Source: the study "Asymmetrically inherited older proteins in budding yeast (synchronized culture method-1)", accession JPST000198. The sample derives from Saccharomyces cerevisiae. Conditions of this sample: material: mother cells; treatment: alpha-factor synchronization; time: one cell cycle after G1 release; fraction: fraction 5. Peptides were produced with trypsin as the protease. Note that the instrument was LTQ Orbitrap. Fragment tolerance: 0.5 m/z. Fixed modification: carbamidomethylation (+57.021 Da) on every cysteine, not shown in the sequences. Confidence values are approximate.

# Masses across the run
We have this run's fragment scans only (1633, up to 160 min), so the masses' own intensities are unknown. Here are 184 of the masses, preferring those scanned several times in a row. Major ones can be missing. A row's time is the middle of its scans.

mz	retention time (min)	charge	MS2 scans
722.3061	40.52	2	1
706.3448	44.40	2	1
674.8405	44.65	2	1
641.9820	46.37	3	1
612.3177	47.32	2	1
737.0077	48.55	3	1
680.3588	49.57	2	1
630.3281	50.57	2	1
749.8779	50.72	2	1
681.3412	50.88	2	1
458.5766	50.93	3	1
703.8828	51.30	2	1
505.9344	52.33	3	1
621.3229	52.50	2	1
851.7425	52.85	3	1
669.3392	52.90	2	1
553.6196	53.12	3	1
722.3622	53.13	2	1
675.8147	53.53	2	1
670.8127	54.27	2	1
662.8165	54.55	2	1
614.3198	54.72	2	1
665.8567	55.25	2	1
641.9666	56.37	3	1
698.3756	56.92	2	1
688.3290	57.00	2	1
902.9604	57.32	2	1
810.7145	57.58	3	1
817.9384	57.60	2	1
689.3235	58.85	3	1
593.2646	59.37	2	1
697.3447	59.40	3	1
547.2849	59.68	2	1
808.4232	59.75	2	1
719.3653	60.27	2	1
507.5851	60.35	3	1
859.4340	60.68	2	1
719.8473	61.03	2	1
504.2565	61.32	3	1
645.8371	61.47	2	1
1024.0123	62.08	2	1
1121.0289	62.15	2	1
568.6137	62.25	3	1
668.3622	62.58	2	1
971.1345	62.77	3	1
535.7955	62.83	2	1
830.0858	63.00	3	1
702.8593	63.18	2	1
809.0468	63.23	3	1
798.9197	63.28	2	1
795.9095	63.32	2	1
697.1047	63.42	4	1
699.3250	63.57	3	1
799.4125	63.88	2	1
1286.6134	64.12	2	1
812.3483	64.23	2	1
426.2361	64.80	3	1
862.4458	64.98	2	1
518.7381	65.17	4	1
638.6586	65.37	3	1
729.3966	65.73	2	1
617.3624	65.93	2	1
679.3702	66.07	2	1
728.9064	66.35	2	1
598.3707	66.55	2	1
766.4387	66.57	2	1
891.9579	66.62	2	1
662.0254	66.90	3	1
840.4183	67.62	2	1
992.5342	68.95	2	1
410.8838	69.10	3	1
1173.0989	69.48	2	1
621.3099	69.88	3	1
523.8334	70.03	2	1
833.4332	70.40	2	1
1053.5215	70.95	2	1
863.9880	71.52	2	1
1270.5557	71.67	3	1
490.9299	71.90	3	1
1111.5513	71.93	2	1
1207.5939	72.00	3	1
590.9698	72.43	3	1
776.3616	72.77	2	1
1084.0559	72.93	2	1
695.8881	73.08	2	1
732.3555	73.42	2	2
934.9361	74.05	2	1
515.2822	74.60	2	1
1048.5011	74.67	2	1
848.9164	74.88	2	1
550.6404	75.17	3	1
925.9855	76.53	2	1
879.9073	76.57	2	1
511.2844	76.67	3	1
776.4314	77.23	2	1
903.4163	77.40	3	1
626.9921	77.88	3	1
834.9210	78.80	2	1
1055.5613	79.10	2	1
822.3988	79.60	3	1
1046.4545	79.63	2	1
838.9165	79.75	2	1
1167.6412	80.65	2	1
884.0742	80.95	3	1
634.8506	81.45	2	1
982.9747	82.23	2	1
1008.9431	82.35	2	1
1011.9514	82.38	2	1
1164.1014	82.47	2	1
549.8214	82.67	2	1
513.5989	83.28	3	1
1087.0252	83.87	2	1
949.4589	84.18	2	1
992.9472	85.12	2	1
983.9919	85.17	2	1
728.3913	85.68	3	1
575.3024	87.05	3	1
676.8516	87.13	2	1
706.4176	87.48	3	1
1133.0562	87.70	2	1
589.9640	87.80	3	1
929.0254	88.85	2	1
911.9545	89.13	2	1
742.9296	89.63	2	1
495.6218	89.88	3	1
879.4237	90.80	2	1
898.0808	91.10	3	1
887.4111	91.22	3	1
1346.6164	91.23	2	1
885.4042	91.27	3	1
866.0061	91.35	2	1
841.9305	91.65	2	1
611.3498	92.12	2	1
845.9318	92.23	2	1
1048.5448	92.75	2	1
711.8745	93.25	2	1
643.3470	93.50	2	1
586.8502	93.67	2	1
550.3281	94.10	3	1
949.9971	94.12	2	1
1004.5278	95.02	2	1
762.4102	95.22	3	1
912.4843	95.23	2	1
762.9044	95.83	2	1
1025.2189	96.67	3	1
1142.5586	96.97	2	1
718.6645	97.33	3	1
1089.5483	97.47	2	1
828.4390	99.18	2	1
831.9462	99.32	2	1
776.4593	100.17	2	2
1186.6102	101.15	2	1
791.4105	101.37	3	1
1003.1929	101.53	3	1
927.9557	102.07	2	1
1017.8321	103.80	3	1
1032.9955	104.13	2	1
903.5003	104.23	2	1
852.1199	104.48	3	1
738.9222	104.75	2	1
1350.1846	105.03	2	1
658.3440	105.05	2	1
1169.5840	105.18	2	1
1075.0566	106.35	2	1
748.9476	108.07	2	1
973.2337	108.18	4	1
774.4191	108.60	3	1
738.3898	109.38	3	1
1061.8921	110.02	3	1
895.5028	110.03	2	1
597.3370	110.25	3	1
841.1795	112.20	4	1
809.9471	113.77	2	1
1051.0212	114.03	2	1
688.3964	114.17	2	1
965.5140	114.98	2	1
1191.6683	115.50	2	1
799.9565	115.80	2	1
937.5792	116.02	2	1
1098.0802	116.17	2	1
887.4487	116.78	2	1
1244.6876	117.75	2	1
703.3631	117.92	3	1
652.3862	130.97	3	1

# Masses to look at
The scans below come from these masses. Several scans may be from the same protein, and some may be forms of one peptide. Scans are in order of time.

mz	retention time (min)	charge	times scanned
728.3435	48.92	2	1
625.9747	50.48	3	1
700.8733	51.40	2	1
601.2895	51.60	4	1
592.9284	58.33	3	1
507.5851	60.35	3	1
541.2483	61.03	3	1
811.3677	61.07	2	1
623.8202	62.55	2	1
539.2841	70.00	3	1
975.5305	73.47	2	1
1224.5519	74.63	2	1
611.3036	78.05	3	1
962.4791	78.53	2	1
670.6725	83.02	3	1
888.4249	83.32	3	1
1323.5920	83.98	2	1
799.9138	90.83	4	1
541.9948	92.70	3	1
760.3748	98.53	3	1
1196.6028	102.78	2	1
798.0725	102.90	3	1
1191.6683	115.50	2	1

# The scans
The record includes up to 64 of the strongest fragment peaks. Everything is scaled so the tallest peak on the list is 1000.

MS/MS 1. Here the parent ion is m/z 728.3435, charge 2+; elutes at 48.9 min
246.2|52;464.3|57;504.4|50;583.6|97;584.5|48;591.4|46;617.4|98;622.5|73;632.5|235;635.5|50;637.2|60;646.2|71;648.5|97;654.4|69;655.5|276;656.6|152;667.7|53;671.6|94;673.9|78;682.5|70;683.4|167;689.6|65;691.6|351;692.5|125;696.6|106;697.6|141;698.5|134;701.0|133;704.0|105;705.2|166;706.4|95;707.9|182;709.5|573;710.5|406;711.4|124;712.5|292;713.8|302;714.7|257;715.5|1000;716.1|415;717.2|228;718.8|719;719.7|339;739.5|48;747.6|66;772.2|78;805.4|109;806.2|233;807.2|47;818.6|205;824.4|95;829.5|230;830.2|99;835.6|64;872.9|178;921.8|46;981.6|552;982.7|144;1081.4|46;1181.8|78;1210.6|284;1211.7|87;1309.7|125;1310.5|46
Putative peptide: GGCSIYADKEEVK
Confidence in the match: secure
Fragment matches: 246.2 = y2, 504.4 = y4, 591.4 = y10++, 632.5 = y5, 655.5 = b12++, 671.6 = y11++, 709.5 = b7, 747.6 = y6, 818.6 = y7, 824.4 = b8, 981.6 = y8, 982.7 = y8 M+1, 1081.4 = b10, 1181.8 = y10, 1210.6 = b11, 1211.7 = b11 M+1, 1309.7 = b12, 1310.5 = b12 M+1

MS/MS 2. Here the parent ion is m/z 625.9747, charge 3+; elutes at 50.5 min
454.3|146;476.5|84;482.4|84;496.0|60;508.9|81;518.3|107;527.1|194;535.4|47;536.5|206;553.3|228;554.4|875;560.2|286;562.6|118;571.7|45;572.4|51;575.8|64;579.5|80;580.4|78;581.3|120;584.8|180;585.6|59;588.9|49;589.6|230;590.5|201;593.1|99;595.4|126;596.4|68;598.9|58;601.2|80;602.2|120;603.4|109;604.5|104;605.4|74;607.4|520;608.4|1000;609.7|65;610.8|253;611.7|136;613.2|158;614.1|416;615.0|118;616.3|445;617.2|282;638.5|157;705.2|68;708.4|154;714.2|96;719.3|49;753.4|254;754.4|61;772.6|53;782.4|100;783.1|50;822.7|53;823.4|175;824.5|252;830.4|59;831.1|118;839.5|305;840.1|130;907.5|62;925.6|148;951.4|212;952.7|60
Putative peptide: VVNHEEDKTADFSAVSK
Confidence in the match: secure
Fragment matches: 476.5 = b8++ or y13+++, 562.6 = b10++, 584.8 = y11++, 638.5 = y6, 708.4 = b6, 714.2 = y13++, 753.4 = y7, 754.4 = y7 M+1, 772.6 = b14++, 782.4 = y14++, 823.4 = b7, 824.5 = y8, 839.5 = y15++, 907.5 = y9-H2O, 925.6 = y9, 951.4 = b8

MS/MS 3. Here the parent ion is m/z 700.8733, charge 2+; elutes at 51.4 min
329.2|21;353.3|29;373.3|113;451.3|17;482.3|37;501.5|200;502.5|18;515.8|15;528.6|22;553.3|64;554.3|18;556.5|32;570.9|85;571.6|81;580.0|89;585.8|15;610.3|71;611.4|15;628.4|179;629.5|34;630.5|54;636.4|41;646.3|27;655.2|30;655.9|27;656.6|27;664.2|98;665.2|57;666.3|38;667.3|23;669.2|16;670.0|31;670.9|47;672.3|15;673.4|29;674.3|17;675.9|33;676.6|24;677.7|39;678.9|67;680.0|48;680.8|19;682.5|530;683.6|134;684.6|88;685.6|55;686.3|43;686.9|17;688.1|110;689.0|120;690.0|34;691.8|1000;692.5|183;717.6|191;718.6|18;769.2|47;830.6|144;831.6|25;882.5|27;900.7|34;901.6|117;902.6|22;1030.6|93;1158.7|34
Putative peptide: EIQEALSEKPTR
Confidence in the match: secure
Fragment matches: 353.3 = b3-H2O, 373.3 = y3, 482.3 = b4-H2O, 501.5 = y4, 502.5 = y4 M+1, 570.9 = y10-H2O++, 580.0 = y10++, 630.5 = y5, 636.4 = y11++, 691.8 = parent-H2O++, 717.6 = y6, 718.6 = y6 M+1, 830.6 = y7, 831.6 = y7 M+1, 882.5 = b8-H2O, 901.6 = y8, 902.6 = y8 M+1, 1030.6 = y9, 1158.7 = y10

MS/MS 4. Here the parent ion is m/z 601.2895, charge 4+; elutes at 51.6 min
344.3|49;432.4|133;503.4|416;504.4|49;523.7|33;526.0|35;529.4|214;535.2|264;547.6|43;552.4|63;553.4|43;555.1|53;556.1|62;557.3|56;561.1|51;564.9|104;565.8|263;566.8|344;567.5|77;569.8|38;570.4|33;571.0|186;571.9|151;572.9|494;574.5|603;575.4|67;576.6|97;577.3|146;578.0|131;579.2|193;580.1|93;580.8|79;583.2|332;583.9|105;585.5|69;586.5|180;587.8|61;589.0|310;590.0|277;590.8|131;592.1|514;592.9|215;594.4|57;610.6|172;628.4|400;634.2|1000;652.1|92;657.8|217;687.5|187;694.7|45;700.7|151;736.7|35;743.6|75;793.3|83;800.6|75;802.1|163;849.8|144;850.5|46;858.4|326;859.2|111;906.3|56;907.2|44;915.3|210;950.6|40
Putative peptide: QASEHDHKAEENPELLAAQER
Confidence in the match: secure
Fragment matches: 432.4 = y3, 503.4 = y4, 504.4 = y4 M+1, 535.2 = b14+++ or b5-H2O, 571.0 = y10++, 572.9 = b15+++, 574.5 = y5, 575.4 = y5 M+1, 610.6 = b16+++, 634.2 = b17+++, 687.5 = y6, 800.6 = y7, 802.1 = b14++, 858.4 = b15++, 950.6 = b17++

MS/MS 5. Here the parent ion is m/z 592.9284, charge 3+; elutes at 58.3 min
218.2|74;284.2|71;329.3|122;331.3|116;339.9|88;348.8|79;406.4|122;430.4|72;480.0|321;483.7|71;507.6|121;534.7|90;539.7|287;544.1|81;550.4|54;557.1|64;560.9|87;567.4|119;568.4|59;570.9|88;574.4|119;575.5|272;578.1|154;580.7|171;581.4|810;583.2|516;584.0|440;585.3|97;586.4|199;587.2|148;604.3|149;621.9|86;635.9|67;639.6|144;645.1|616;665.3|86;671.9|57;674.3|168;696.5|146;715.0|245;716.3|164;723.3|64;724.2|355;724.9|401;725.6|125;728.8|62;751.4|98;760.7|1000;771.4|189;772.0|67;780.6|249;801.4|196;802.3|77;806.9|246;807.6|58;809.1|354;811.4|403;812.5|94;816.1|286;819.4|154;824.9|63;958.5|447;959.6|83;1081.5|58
Putative peptide: CPACDSQFDEHVIAK
Confidence in the match: secure
Fragment matches: 218.2 = y2, 284.2 = y5++, 329.3 = b3, 331.3 = y3, 348.8 = y6++, 406.4 = y7++, 480.0 = y8++, 507.6 = y13+++, 539.7 = y14+++, 544.1 = y9++, 550.4 = y5-NH3, 567.4 = y5, 568.4 = y5 M+1, 604.3 = b5, 635.9 = y11-H2O++, 645.1 = y11++, 665.3 = b11-H2O++, 674.3 = b11++, 696.5 = y6, 724.2 = b12++, 724.9 = y12++, 760.7 = y13++, 771.4 = b13-H2O++, 780.6 = b13++, 806.9 = b14-H2O++, 809.1 = y14++, 811.4 = y7, 812.5 = y7 M+1, 816.1 = b14++, 819.4 = b7, 958.5 = y8, 959.6 = y8 M+1, 1081.5 = b9

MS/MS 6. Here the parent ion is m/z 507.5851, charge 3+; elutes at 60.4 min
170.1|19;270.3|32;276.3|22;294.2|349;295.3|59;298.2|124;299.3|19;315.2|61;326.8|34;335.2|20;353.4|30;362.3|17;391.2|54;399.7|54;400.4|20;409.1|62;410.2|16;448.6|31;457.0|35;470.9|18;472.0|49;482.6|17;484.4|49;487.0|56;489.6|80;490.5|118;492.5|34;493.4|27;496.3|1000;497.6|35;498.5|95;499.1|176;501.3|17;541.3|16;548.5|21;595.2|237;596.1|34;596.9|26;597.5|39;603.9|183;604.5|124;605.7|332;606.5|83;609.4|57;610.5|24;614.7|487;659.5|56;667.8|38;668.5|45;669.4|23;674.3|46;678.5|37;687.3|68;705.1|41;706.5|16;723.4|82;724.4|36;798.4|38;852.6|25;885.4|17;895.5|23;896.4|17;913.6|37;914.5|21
Putative peptide: WKPEQENTVDFK
Confidence in the match: secure
Fragment matches: 294.2 = y2, 298.2 = b2-NH3, 315.2 = b2, 399.7 = b6++, 409.1 = y3, 410.2 = y3 M+1, 490.5 = y8++, 498.5 = b8-H2O++, 541.3 = b4, 595.2 = y10-NH3++ or y10-H2O++, 603.9 = y10++, 605.7 = b10-H2O++ or b10-NH3++, 609.4 = y5, 610.5 = y5 M+1, 614.7 = b10++, 667.8 = y11++, 723.4 = y6, 724.4 = y6 M+1, 798.4 = b6, 852.6 = y7

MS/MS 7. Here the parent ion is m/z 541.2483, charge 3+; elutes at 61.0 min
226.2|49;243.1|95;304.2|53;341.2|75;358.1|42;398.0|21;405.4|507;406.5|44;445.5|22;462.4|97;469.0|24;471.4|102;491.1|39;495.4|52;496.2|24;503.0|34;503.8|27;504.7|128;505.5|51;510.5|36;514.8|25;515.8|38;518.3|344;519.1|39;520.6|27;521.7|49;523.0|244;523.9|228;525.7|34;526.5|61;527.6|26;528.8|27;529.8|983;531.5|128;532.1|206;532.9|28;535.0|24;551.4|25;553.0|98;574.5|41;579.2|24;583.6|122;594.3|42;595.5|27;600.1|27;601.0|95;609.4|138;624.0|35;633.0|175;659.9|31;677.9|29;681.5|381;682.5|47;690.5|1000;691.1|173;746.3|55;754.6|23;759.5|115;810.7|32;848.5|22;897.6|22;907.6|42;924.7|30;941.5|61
Putative peptide: NQDVHMSEYITER
Confidence in the match: secure
Fragment matches: 226.2 = b2-NH3, 243.1 = b2, 304.2 = y2, 358.1 = b3, 405.4 = y3, 406.5 = y3 M+1, 462.4 = b8-H2O++, 471.4 = b8++, 514.8 = y8++, 518.3 = y4, 553.0 = b9++, 583.6 = y9++, 594.3 = b5, 609.4 = b10++, 633.0 = y10++, 659.9 = b11++, 681.5 = y5, 682.5 = y5 M+1, 690.5 = y11++, 754.6 = y12++, 897.6 = y7, 941.5 = b8

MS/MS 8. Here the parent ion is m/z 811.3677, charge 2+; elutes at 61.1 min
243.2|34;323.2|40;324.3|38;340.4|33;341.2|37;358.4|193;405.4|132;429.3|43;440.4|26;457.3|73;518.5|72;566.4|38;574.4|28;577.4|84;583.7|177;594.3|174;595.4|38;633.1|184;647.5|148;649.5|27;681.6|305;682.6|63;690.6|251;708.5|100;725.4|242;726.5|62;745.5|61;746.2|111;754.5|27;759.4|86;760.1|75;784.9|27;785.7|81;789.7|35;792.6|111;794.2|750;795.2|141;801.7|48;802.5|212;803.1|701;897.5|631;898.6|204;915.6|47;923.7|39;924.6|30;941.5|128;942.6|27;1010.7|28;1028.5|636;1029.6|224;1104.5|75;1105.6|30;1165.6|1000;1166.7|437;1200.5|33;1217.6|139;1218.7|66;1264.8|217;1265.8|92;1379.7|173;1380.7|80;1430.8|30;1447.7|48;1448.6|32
The same neutral mass as scan 7, at another charge and at about the same time. Recurring here: scan 7's y3, y4, y5, y7, y9++, y10++, y11++ and y12++.
Putative peptide: NQDVHMSEYITER
Confidence in the match: secure
Fragment matches: 243.2 = b2, 341.2 = b3-NH3, 358.4 = b3, 405.4 = y3, 429.3 = a4, 457.3 = b4, 518.5 = y4, 566.4 = a5, 574.4 = y9-H2O++, 577.4 = b5-NH3, 583.7 = y9++, 594.3 = b5, 595.4 = b5 M+1, 633.1 = y10++, 681.6 = y5, 682.6 = y5 M+1, 690.6 = y11++, 725.4 = b6, 726.5 = b6 M+1, 745.5 = y12-H2O++, 754.5 = y12++, 792.6 = y6-H2O, 802.5 = parent-H2O++, 897.5 = y7, 898.6 = y7 M+1, 941.5 = b8, 942.6 = b8 M+1, 1010.7 = y8-H2O, 1028.5 = y8, 1029.6 = y8 M+1, 1104.5 = b9, 1105.6 = b9 M+1, 1165.6 = y9, 1166.7 = y9 M+1, 1200.5 = b10-NH3, 1217.6 = b10, 1218.7 = b10 M+1, 1264.8 = y10, 1265.8 = y10 M+1, 1379.7 = y11, 1380.7 = y11 M+1, 1430.8 = b12-NH3, 1447.7 = b12, 1448.6 = b12 M+1

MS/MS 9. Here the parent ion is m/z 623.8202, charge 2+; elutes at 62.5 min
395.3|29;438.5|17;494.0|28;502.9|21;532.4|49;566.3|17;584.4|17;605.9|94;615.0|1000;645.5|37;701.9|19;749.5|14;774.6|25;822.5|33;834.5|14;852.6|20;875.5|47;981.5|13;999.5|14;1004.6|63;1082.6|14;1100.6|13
Putative peptide: EIETEIHFTK
Confidence in the match: secure
Fragment matches: 395.3 = y3, 494.0 = y8-H2O++, 502.9 = y8++, 532.4 = y4, 615.0 = parent-H2O++, 645.5 = y5, 774.6 = y6, 834.5 = b7-H2O, 852.6 = b7, 875.5 = y7, 981.5 = b8-H2O, 999.5 = b8, 1004.6 = y8, 1082.6 = b9-H2O

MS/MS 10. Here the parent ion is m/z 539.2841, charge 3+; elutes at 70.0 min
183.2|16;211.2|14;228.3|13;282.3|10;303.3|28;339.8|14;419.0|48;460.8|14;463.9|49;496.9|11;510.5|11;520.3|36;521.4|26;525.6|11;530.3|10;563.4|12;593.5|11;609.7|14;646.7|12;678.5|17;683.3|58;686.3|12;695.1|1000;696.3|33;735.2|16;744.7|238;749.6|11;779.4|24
Putative peptide: KVPLEELEDMEKR
Confidence in the match: secure
Fragment matches: 303.3 = y2, 463.9 = y11+++, 695.1 = y11++, 744.7 = y12++

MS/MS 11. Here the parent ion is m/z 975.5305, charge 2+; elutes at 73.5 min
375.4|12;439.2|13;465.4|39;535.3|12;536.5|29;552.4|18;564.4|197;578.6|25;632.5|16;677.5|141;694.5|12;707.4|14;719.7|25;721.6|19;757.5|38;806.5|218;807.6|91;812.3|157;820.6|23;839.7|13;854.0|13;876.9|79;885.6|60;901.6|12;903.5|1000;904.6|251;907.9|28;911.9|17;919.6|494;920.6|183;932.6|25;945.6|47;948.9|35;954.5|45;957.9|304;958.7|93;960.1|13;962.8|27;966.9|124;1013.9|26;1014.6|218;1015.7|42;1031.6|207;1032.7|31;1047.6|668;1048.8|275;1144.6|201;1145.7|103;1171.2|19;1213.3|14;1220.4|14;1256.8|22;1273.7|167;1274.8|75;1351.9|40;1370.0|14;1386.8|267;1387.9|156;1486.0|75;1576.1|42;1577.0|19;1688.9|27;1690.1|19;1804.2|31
Putative peptide: VVEHVLELQPSSTGVLDK
Confidence in the match: secure
Fragment matches: 375.4 = y3, 465.4 = b4, 536.5 = a5, 564.4 = b5, 677.5 = b6, 806.5 = y8 or b7, 812.3 = y15++, 885.6 = y9-H2O, 901.6 = b8-H2O, 903.5 = y9, 904.6 = y9 M+1, 919.6 = b8, 920.6 = b8 M+1, 1031.6 = y10, 1032.7 = y10 M+1, 1047.6 = b9, 1048.8 = b9 M+1, 1144.6 = y11 or b10, 1256.8 = y12-NH3, 1273.7 = y12, 1274.8 = y12 M+1, 1386.8 = y13, 1387.9 = y13 M+1, 1486.0 = y14, 1688.9 = b16

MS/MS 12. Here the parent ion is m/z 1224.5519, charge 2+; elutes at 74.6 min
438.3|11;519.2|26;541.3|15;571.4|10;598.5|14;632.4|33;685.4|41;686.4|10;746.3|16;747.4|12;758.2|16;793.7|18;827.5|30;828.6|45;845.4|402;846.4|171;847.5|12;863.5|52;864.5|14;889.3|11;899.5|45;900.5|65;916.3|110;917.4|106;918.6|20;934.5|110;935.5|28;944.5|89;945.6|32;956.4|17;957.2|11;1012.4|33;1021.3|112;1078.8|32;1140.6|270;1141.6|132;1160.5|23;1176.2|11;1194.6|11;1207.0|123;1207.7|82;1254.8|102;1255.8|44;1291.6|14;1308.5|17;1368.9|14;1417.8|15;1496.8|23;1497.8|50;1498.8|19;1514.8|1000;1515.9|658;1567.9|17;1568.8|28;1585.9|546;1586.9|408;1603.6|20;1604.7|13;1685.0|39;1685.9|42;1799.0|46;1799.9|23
Putative peptide: EYDELNVAPYNPVVCSGPHCK
Confidence in the match: secure
Fragment matches: 519.2 = b4-H2O, 632.4 = b5-H2O, 685.4 = y6, 686.4 = y6 M+1, 827.5 = y7-H2O, 828.6 = y7-NH3, 845.4 = y7, 863.5 = b7, 864.5 = b7 M+1, 934.5 = b8, 935.5 = b8 M+1, 944.5 = y8, 945.6 = y8 M+1, 1021.3 = y18++, 1078.8 = y19++, 1140.6 = y10, 1141.6 = y10 M+1, 1194.6 = b10, 1254.8 = y11, 1255.8 = y11 M+1, 1496.8 = y13-H2O, 1497.8 = y13-NH3, 1498.8 = y13-NH3 M+1, 1514.8 = y13, 1515.9 = y13 M+1, 1568.8 = y14-NH3, 1585.9 = y14, 1586.9 = y14 M+1, 1685.0 = y15, 1685.9 = y15 M+1, 1799.0 = y16, 1799.9 = y16 M+1

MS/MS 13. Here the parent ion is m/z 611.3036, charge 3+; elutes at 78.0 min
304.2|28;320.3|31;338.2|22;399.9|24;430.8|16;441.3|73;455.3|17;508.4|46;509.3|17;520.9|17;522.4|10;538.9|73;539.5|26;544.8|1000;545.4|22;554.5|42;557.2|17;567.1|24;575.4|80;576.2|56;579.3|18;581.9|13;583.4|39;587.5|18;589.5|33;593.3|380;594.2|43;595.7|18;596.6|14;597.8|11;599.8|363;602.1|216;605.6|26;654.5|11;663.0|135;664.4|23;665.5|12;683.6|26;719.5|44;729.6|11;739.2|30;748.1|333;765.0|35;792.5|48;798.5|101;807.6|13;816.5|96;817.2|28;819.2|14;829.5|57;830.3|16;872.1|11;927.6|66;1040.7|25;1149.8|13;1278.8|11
Putative peptide: AEHGLVGQLEDELHER
Confidence in the match: secure
Fragment matches: 320.3 = b3-H2O, 338.2 = b3, 399.9 = y6++, 441.3 = y3, 508.4 = b5, 509.3 = b5 M+1, 544.8 = y14+++, 554.5 = y4, 575.4 = b11++, 589.5 = b6-H2O, 663.0 = y11++, 664.4 = b7, 665.5 = b7 M+1, 683.6 = y5, 719.5 = y12++, 739.2 = y13-H2O++, 748.1 = y13++, 765.0 = b14++, 792.5 = b8, 798.5 = y6, 816.5 = y14++, 829.5 = b15++, 927.6 = y7, 1040.7 = y8

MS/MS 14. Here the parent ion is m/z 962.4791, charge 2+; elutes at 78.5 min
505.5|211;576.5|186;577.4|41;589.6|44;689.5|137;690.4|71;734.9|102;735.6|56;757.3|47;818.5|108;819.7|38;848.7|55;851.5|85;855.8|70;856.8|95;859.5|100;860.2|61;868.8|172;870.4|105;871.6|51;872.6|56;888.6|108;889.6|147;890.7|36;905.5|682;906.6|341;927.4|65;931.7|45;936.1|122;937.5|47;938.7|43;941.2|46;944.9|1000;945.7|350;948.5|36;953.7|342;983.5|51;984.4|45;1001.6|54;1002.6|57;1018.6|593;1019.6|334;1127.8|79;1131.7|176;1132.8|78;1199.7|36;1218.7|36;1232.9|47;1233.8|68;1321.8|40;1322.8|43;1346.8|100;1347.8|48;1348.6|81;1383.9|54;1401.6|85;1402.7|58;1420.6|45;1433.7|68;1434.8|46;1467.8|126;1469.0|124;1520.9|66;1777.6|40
Putative peptide: TSTNSSNTIISELATQEK
Confidence in the match: secure
Fragment matches: 505.5 = y4, 576.5 = y5, 577.4 = y5 M+1, 689.5 = y6, 690.4 = y6 M+1, 818.5 = y7, 819.7 = y7 M+1, 859.5 = y16-H2O++, 868.8 = y16++, 888.6 = b9-H2O or y8-NH3, 889.6 = b9-NH3, 890.7 = b9-NH3 M+1, 905.5 = y8, 953.7 = parent-H2O++, 1002.6 = b10-NH3, 1018.6 = y9, 1131.7 = y10, 1132.8 = y10 M+1, 1218.7 = b12-NH3, 1232.9 = y11, 1346.8 = y12, 1347.8 = y12 M+1, 1348.6 = b13, 1401.6 = b14-H2O, 1433.7 = y13, 1434.8 = y13 M+1

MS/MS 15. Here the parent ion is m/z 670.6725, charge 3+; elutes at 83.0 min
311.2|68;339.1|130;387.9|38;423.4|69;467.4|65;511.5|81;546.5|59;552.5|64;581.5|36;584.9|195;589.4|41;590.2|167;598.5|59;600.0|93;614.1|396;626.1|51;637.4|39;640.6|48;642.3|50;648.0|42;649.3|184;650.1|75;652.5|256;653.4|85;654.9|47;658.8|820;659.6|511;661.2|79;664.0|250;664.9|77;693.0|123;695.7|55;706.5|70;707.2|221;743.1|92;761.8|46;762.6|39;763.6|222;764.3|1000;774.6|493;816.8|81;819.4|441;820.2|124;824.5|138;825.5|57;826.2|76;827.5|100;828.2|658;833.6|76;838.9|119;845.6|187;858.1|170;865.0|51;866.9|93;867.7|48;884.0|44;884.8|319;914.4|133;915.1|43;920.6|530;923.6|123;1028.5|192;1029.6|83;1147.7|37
Putative peptide: QNIQNDEFGLAHEFTIK(+6.02)
Confidence in the match: probable
Fragment matches: 339.1 = b3-NH3, 511.5 = y9++, 584.9 = y10++, 590.2 = y15+++, 649.3 = y11++, 707.2 = y12++, 764.3 = y13++, 828.2 = y14++, 884.8 = y15++, 920.6 = b16-H2O++, 1028.5 = b9-H2O, 1029.6 = b9-H2O M+1

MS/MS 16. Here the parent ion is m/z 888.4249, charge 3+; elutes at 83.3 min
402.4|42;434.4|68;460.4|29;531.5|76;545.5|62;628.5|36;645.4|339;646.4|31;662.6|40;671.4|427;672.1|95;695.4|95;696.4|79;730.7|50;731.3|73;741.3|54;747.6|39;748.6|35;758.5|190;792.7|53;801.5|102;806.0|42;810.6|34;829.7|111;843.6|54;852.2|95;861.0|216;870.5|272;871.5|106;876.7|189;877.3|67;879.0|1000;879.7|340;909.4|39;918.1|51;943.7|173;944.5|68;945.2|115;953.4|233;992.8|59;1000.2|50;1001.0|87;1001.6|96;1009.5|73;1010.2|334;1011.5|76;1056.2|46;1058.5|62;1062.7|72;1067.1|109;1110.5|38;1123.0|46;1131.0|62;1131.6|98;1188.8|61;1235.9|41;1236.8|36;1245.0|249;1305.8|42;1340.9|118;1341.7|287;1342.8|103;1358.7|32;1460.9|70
Putative peptide: WCLSVNALDDVEEKSSAYMGFLK as its M+1 isotope
Confidence in the match: outside chance
Alternative assignments: NDHVSPSCNVTFNELNAINENIR(+6.02) (outside chance)
Different peptides fit this precursor.
Fragment matches, assuming the first: 460.4 = b3, 695.4 = y12++, 758.5 = y6, 829.7 = y7, 953.4 = b17++, 1131.6 = y10

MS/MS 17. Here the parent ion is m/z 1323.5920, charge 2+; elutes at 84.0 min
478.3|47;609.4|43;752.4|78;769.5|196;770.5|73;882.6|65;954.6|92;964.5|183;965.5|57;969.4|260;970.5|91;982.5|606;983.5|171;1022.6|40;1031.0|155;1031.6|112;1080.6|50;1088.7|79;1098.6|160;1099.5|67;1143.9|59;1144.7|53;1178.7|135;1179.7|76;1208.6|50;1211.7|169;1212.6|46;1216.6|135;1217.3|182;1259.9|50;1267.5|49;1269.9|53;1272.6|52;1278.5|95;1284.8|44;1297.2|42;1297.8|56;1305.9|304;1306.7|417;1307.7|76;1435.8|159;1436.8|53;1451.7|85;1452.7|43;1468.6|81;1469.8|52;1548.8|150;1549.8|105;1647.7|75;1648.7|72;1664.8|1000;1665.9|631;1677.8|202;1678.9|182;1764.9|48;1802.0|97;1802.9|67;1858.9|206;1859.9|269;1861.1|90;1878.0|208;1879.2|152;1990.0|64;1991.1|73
Putative peptide: LTGAQDAMGHPVQEIESLCMNCGK
Confidence in the match: secure
Fragment matches: 478.3 = y4, 609.4 = y5, 752.4 = y6-NH3, 769.5 = y6, 882.6 = y7, 954.6 = a10, 964.5 = b10-H2O, 969.4 = y8, 970.5 = y8 M+1, 982.5 = b10, 983.5 = b10 M+1, 1031.0 = y18++, 1088.7 = y19++, 1098.6 = y9, 1099.5 = y9 M+1, 1178.7 = b12, 1179.7 = b12 M+1, 1211.7 = y10, 1212.6 = y10 M+1, 1216.6 = y22++, 1306.7 = b13, 1307.7 = b13 M+1, 1435.8 = b14, 1436.8 = b14 M+1, 1451.7 = y12-NH3, 1452.7 = y12-NH3 M+1, 1468.6 = y12, 1469.8 = y12 M+1, 1548.8 = b15, 1549.8 = b15 M+1, 1647.7 = y14-NH3, 1648.7 = y14-NH3 M+1, 1664.8 = y14, 1665.9 = y14 M+1, 1677.8 = b16, 1678.9 = b16 M+1, 1764.9 = b17, 1802.0 = y15, 1802.9 = y15 M+1, 1858.9 = y16, 1859.9 = b18-H2O, 1861.1 = b18-H2O M+1, 1878.0 = b18, 1879.2 = b18 M+1, 1990.0 = y17, 1991.1 = y17 M+1

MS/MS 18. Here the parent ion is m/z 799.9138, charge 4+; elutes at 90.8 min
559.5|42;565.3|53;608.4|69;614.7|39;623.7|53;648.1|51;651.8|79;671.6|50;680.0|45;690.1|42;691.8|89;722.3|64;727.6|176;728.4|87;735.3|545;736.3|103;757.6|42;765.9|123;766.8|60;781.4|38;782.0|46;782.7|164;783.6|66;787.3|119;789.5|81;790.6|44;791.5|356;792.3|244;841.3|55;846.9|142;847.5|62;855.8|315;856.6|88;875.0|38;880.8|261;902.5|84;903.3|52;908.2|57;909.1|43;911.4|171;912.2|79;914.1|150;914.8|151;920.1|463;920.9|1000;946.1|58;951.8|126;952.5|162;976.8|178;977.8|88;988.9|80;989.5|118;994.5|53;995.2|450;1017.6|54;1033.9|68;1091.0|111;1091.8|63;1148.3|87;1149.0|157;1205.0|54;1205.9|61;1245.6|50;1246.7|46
Putative peptide: MDNVISQLDTKIFNEDLVFANDLSLTLK
Confidence in the match: probable
Fragment matches: 789.5 = y7 or y14++, 846.9 = y15++ or y22+++, 875.0 = b15++, 920.1 = y16++, 976.8 = y17++, 988.9 = b17++, 1091.0 = y19++, 1149.0 = y20++, 1245.6 = b11, 1246.7 = b11 M+1

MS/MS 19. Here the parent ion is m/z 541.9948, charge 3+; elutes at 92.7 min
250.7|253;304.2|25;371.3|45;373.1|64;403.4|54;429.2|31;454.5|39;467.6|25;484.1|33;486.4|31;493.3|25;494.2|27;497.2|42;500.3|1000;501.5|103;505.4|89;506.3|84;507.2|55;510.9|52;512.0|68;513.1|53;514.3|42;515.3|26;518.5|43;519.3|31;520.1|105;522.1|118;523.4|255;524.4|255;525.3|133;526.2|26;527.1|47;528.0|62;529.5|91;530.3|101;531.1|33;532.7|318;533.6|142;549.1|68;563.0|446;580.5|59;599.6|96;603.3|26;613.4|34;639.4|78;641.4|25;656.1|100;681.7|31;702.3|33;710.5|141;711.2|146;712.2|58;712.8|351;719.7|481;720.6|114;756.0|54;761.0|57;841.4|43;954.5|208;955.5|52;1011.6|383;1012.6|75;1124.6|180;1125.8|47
Putative peptide: LSLLLVEDKIPLDR
Confidence in the match: secure
Fragment matches: 250.7 = y4++, 403.4 = y3, 493.3 = y8++, 500.3 = y4, 501.5 = y4 M+1, 563.0 = b10++, 599.6 = y10++, 613.4 = y5, 639.4 = b6, 656.1 = y11++, 712.8 = y12++, 756.0 = y13++, 1011.6 = b9, 1012.6 = b9 M+1, 1124.6 = b10, 1125.8 = b10 M+1

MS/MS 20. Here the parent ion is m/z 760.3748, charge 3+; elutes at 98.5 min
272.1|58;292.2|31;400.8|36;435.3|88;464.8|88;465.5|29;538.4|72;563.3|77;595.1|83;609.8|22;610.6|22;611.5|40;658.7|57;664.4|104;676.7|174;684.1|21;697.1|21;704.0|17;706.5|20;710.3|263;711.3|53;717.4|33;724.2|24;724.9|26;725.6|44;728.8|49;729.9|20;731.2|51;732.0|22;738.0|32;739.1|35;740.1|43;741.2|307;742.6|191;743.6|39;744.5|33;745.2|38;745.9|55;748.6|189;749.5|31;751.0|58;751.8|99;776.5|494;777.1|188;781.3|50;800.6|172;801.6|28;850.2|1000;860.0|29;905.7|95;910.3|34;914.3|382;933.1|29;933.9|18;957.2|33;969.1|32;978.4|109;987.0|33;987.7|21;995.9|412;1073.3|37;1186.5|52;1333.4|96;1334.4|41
Putative peptide: ECYQFAEYLFKPQLISDK
Confidence in the match: secure
Fragment matches: 272.1 = b2-H2O, 435.3 = b3-H2O, 464.8 = y8++ or b7++, 538.4 = y9++, 563.3 = b4-H2O, 595.1 = y10++, 664.4 = y16+++, 676.7 = y11++ or b10++, 710.3 = b5-H2O, 741.2 = y12++, 776.5 = y13++, 781.3 = b6-H2O, 800.6 = y7, 801.6 = y7 M+1, 850.2 = y14++, 914.3 = y15++, 995.9 = y16++, 1186.5 = b9-H2O, 1333.4 = b10-H2O, 1334.4 = b10-H2O M+1

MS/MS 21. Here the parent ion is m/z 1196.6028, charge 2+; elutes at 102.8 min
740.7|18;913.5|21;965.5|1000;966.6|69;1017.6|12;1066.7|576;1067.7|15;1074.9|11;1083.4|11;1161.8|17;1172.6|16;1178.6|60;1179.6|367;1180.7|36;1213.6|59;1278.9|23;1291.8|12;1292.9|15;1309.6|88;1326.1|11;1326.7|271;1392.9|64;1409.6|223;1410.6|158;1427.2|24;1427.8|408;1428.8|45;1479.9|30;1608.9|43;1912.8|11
Putative peptide: ILNAQMIESNVLTPQEMSAFR
Confidence in the match: secure
Fragment matches: 913.5 = b8, 965.5 = y8, 966.6 = y8 M+1, 1066.7 = y9, 1067.7 = y9 M+1, 1161.8 = y10-H2O, 1179.6 = y10, 1180.7 = y10 M+1, 1213.6 = b11, 1278.9 = y11, 1309.6 = b12-NH3, 1326.7 = b12, 1392.9 = y12, 1409.6 = b13-H2O, 1410.6 = b13-H2O M+1, 1427.8 = b13, 1428.8 = b13 M+1, 1479.9 = y13, 1608.9 = y14

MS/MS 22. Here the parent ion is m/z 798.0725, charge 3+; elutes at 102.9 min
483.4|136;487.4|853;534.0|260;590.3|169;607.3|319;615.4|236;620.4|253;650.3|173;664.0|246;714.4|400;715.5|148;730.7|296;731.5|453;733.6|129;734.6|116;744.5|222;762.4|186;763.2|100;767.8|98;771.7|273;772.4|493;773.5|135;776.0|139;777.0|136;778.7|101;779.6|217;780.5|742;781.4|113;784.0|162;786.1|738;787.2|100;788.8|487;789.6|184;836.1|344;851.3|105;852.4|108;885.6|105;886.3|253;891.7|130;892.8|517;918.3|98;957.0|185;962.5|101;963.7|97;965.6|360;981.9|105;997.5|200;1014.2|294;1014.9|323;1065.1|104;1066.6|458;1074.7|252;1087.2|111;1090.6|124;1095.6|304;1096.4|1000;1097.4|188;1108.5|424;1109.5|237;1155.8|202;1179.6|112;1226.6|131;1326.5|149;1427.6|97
Same neutral mass as scan 21, in a different charge state and at about the same time. Shared peaks include scan 21's b12, b13, y8, y9 and y10.
Putative peptide: ILNAQMIESNVLTPQEMSAFR
Confidence in the match: uncertain
Fragment matches: 483.4 = y8++, 534.0 = y9++, 590.3 = y10++, 607.3 = b11++, 664.0 = b12++, 714.4 = b13++, 851.3 = y7-NH3, 891.7 = b16++, 957.0 = b17++, 965.6 = y8, 1066.6 = y9, 1179.6 = y10, 1326.5 = b12, 1427.6 = b13

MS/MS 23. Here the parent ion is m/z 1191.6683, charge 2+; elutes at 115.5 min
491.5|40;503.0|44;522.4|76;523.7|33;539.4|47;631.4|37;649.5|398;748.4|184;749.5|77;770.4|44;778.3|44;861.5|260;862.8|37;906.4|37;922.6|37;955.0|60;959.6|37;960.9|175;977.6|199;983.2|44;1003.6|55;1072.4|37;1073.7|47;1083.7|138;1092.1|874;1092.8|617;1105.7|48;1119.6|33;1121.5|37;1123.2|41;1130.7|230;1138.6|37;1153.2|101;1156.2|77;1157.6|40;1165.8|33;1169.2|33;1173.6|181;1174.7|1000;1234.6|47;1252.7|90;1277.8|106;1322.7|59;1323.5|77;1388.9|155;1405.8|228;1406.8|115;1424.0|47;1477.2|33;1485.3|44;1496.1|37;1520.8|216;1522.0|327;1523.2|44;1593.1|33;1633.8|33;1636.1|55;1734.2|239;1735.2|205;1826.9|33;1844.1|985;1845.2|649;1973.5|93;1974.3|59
Putative peptide: AKPLEPILDQFGLVLVSASEQK
Confidence in the match: secure
Fragment matches: 491.5 = y4, 522.4 = b5-NH3, 539.4 = b5, 631.4 = y6-H2O, 649.5 = y6, 748.4 = y7, 861.5 = y8, 862.8 = b8, 922.6 = y17++, 959.6 = b9-H2O, 977.6 = b9, 1073.7 = y10, 1092.1 = y20++, 1105.7 = b10, 1130.7 = y11, 1156.2 = y21++, 1234.6 = b11-H2O, 1252.7 = b11, 1277.8 = y12, 1388.9 = y13-NH3, 1405.8 = y13, 1406.8 = y13 M+1, 1520.8 = y14, 1522.0 = b14, 1523.2 = b14 M+1, 1633.8 = y15, 1734.2 = b16, 1735.2 = b16 M+1, 1826.9 = y17-NH3, 1844.1 = y17, 1845.2 = y17 M+1

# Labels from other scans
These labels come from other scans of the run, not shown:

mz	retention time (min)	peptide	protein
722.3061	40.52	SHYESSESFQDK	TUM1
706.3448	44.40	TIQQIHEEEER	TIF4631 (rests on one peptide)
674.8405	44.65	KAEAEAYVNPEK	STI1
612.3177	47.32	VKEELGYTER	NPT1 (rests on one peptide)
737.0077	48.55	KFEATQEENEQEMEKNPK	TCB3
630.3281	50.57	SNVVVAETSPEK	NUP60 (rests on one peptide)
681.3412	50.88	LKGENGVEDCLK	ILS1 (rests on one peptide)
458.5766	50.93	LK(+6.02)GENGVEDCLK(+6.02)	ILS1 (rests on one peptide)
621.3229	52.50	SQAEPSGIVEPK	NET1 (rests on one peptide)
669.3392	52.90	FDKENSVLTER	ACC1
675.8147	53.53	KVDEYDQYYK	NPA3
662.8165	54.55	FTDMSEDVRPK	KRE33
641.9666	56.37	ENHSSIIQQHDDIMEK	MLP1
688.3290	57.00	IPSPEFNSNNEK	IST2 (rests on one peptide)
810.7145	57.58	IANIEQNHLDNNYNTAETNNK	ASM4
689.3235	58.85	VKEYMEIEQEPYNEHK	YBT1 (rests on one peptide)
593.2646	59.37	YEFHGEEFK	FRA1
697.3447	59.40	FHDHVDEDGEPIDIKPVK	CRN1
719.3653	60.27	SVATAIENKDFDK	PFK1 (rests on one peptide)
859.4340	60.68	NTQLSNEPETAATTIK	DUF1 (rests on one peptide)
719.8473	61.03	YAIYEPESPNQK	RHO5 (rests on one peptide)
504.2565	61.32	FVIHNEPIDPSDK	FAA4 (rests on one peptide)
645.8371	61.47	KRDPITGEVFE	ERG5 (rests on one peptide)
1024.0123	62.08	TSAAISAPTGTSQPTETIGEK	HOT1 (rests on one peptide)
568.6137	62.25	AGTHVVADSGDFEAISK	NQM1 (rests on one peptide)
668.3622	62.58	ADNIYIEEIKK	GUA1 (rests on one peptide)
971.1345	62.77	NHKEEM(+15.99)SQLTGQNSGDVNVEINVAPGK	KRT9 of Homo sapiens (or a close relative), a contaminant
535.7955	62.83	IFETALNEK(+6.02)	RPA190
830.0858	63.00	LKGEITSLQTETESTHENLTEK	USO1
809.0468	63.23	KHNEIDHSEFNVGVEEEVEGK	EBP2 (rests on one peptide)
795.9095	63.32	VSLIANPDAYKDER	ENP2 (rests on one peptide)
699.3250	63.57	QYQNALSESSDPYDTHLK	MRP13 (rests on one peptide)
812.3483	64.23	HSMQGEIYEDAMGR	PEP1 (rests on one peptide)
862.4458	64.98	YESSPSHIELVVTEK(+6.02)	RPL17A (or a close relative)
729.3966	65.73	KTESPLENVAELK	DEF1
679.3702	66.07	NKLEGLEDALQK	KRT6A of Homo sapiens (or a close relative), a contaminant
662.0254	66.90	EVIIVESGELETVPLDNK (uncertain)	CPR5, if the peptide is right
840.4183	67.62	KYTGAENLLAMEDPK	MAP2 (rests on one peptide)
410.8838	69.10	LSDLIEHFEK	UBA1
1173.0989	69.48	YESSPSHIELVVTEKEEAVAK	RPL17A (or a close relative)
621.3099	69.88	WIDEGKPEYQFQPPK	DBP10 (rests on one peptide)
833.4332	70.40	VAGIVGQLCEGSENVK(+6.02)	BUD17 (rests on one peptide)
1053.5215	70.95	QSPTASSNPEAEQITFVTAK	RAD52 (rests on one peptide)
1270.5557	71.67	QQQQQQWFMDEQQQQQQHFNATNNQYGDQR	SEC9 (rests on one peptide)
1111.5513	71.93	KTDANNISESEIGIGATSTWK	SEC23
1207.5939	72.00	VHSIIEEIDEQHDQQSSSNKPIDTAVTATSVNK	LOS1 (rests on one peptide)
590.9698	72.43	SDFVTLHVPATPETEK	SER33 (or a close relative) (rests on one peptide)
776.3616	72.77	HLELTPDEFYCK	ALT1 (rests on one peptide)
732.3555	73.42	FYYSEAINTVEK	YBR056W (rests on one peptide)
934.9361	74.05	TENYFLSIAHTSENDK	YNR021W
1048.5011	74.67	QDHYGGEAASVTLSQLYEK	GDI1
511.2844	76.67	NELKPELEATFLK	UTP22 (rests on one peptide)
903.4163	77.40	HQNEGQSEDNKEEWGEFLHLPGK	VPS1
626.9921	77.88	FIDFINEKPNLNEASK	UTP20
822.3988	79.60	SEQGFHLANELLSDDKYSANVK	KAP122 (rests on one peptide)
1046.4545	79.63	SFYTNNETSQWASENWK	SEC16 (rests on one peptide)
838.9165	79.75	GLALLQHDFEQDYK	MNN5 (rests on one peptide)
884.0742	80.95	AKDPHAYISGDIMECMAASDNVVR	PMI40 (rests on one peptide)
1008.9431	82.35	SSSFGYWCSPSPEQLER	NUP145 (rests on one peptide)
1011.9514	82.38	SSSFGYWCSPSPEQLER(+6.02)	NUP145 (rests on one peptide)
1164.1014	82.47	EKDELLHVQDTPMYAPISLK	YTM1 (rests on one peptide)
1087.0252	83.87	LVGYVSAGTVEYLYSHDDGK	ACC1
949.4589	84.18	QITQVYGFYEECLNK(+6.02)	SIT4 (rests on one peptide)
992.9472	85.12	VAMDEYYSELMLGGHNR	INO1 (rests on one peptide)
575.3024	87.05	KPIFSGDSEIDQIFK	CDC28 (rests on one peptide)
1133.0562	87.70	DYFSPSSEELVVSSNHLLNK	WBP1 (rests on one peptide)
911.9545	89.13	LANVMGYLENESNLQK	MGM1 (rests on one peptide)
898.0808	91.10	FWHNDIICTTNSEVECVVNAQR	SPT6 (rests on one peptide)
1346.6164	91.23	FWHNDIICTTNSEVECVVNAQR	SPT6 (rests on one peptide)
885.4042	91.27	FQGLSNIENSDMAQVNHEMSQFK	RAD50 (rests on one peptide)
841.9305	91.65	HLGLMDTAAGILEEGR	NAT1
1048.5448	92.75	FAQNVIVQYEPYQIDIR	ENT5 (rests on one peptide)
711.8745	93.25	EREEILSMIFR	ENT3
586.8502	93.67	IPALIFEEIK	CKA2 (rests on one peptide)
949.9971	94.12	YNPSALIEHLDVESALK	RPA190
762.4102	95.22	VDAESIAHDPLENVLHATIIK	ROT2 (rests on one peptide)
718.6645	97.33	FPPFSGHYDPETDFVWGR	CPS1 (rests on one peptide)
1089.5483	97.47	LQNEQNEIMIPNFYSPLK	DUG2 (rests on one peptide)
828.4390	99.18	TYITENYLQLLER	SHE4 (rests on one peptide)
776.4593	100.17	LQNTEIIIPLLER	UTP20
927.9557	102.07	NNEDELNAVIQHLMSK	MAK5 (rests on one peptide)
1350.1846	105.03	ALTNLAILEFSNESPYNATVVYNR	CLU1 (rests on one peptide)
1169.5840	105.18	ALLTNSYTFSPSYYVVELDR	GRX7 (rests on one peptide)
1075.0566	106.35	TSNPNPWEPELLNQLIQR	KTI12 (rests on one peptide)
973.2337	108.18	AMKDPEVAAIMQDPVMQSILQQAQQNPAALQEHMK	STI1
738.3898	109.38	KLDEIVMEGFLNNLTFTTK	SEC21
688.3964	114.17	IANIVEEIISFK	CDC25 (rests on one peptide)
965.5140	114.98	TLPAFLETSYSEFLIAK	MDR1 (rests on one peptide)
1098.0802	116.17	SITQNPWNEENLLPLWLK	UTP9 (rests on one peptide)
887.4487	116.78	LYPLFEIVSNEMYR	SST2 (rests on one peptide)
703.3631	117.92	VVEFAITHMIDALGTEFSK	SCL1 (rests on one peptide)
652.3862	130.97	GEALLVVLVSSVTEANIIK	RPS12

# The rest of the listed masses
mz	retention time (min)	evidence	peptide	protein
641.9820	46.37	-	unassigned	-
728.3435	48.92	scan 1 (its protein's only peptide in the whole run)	GGCSIYADKEEVK	CPR7 (rests on one peptide)
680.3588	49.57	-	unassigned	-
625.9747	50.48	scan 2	VVNHEEDKTADFSAVSK	BNI1
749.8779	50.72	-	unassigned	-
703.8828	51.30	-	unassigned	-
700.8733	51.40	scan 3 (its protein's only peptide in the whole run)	EIQEALSEKPTR	RPC53 (rests on one peptide)
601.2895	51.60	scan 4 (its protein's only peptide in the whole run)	QASEHDHKAEENPELLAAQER	RQT4 (rests on one peptide)
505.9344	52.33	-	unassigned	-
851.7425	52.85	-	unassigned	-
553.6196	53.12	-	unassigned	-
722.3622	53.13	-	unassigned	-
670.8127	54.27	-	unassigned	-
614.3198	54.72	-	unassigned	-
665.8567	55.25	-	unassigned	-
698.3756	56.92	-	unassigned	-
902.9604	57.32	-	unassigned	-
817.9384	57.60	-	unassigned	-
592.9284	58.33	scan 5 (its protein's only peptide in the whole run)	CPACDSQFDEHVIAK	TFB4 (rests on one peptide)
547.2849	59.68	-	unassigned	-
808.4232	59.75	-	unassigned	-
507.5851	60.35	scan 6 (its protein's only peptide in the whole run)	WKPEQENTVDFK	CEG1 (rests on one peptide)
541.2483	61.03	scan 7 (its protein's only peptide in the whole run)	NQDVHMSEYITER	PBS2 (rests on one peptide)
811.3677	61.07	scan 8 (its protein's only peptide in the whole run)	NQDVHMSEYITER	PBS2 (rests on one peptide)
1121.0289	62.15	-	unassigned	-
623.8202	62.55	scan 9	EIETEIHFTK	TPA1
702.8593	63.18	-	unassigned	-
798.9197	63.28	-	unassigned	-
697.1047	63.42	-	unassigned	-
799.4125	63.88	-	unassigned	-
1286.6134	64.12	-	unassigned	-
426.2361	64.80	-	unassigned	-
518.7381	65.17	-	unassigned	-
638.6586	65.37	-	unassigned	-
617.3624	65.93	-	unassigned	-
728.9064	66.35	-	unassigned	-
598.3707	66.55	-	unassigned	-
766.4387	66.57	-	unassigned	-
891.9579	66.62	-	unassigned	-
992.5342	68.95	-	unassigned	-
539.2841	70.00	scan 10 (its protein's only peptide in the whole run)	KVPLEELEDMEKR	YBR137W (rests on one peptide)
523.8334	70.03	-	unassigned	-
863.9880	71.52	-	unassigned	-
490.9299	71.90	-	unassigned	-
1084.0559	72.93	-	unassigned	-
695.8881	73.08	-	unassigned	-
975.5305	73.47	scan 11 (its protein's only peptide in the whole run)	VVEHVLELQPSSTGVLDK	NRP1 (rests on one peptide)
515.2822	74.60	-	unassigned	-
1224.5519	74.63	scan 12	EYDELNVAPYNPVVCSGPHCK	SEC23
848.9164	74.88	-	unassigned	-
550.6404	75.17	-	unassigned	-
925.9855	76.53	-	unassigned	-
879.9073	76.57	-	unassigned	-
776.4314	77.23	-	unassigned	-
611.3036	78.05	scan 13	AEHGLVGQLEDELHER	BNI1
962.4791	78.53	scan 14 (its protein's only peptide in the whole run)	TSTNSSNTIISELATQEK	SOG2 (rests on one peptide)
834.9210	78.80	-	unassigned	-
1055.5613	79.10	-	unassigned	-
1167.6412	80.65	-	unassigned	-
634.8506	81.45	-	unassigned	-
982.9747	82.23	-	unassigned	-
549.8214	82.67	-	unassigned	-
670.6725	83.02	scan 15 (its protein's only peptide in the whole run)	QNIQNDEFGLAHEFTIK(+6.02)	ELP2 (rests on one peptide)
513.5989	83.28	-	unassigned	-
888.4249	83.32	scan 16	WCLSVNALDDVEEKSSAYMGFLK as its M+1 isotope (only a guess)	-
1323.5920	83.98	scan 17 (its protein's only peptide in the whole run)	LTGAQDAMGHPVQEIESLCMNCGK	ZPR1 (rests on one peptide)
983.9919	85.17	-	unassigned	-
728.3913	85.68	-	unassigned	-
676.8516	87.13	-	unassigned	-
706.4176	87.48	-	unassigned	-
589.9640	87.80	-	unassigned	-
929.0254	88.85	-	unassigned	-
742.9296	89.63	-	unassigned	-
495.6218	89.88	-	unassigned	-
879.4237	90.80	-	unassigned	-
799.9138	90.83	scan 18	MDNVISQLDTKIFNEDLVFANDLSLTLK	ERO1
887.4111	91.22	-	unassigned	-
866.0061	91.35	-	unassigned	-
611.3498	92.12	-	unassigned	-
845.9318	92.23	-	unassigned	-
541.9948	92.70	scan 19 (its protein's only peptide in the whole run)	LSLLLVEDKIPLDR	SKI6 (rests on one peptide)
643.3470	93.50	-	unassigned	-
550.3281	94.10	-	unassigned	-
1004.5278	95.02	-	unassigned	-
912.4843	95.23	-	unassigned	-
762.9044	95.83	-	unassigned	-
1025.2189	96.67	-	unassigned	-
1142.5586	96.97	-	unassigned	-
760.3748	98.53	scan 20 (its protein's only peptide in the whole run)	ECYQFAEYLFKPQLISDK	ARP7 (rests on one peptide)
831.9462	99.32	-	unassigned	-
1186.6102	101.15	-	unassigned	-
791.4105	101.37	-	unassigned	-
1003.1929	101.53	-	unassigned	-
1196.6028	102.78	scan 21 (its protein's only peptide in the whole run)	ILNAQMIESNVLTPQEMSAFR	SYP1 (rests on one peptide)
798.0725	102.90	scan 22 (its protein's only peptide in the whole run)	ILNAQMIESNVLTPQEMSAFR (uncertain)	SYP1, if the peptide is right (rests on one peptide)
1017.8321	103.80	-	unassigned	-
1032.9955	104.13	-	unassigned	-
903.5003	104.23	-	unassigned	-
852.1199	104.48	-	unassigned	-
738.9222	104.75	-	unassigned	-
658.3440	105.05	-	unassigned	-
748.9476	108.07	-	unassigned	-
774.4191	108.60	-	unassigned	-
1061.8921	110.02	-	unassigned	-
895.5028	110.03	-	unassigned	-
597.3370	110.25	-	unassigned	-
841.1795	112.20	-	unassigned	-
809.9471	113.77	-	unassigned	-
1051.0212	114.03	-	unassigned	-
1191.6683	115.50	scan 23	AKPLEPILDQFGLVLVSASEQK	GCN1
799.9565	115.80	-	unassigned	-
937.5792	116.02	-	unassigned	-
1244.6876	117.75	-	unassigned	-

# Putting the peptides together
- Scans 2 and 13: 2 peptides of Protein BNI1 (BNI1, P41832). These scans cover residues 748-763 and 1202-1218 of its 1953 residues.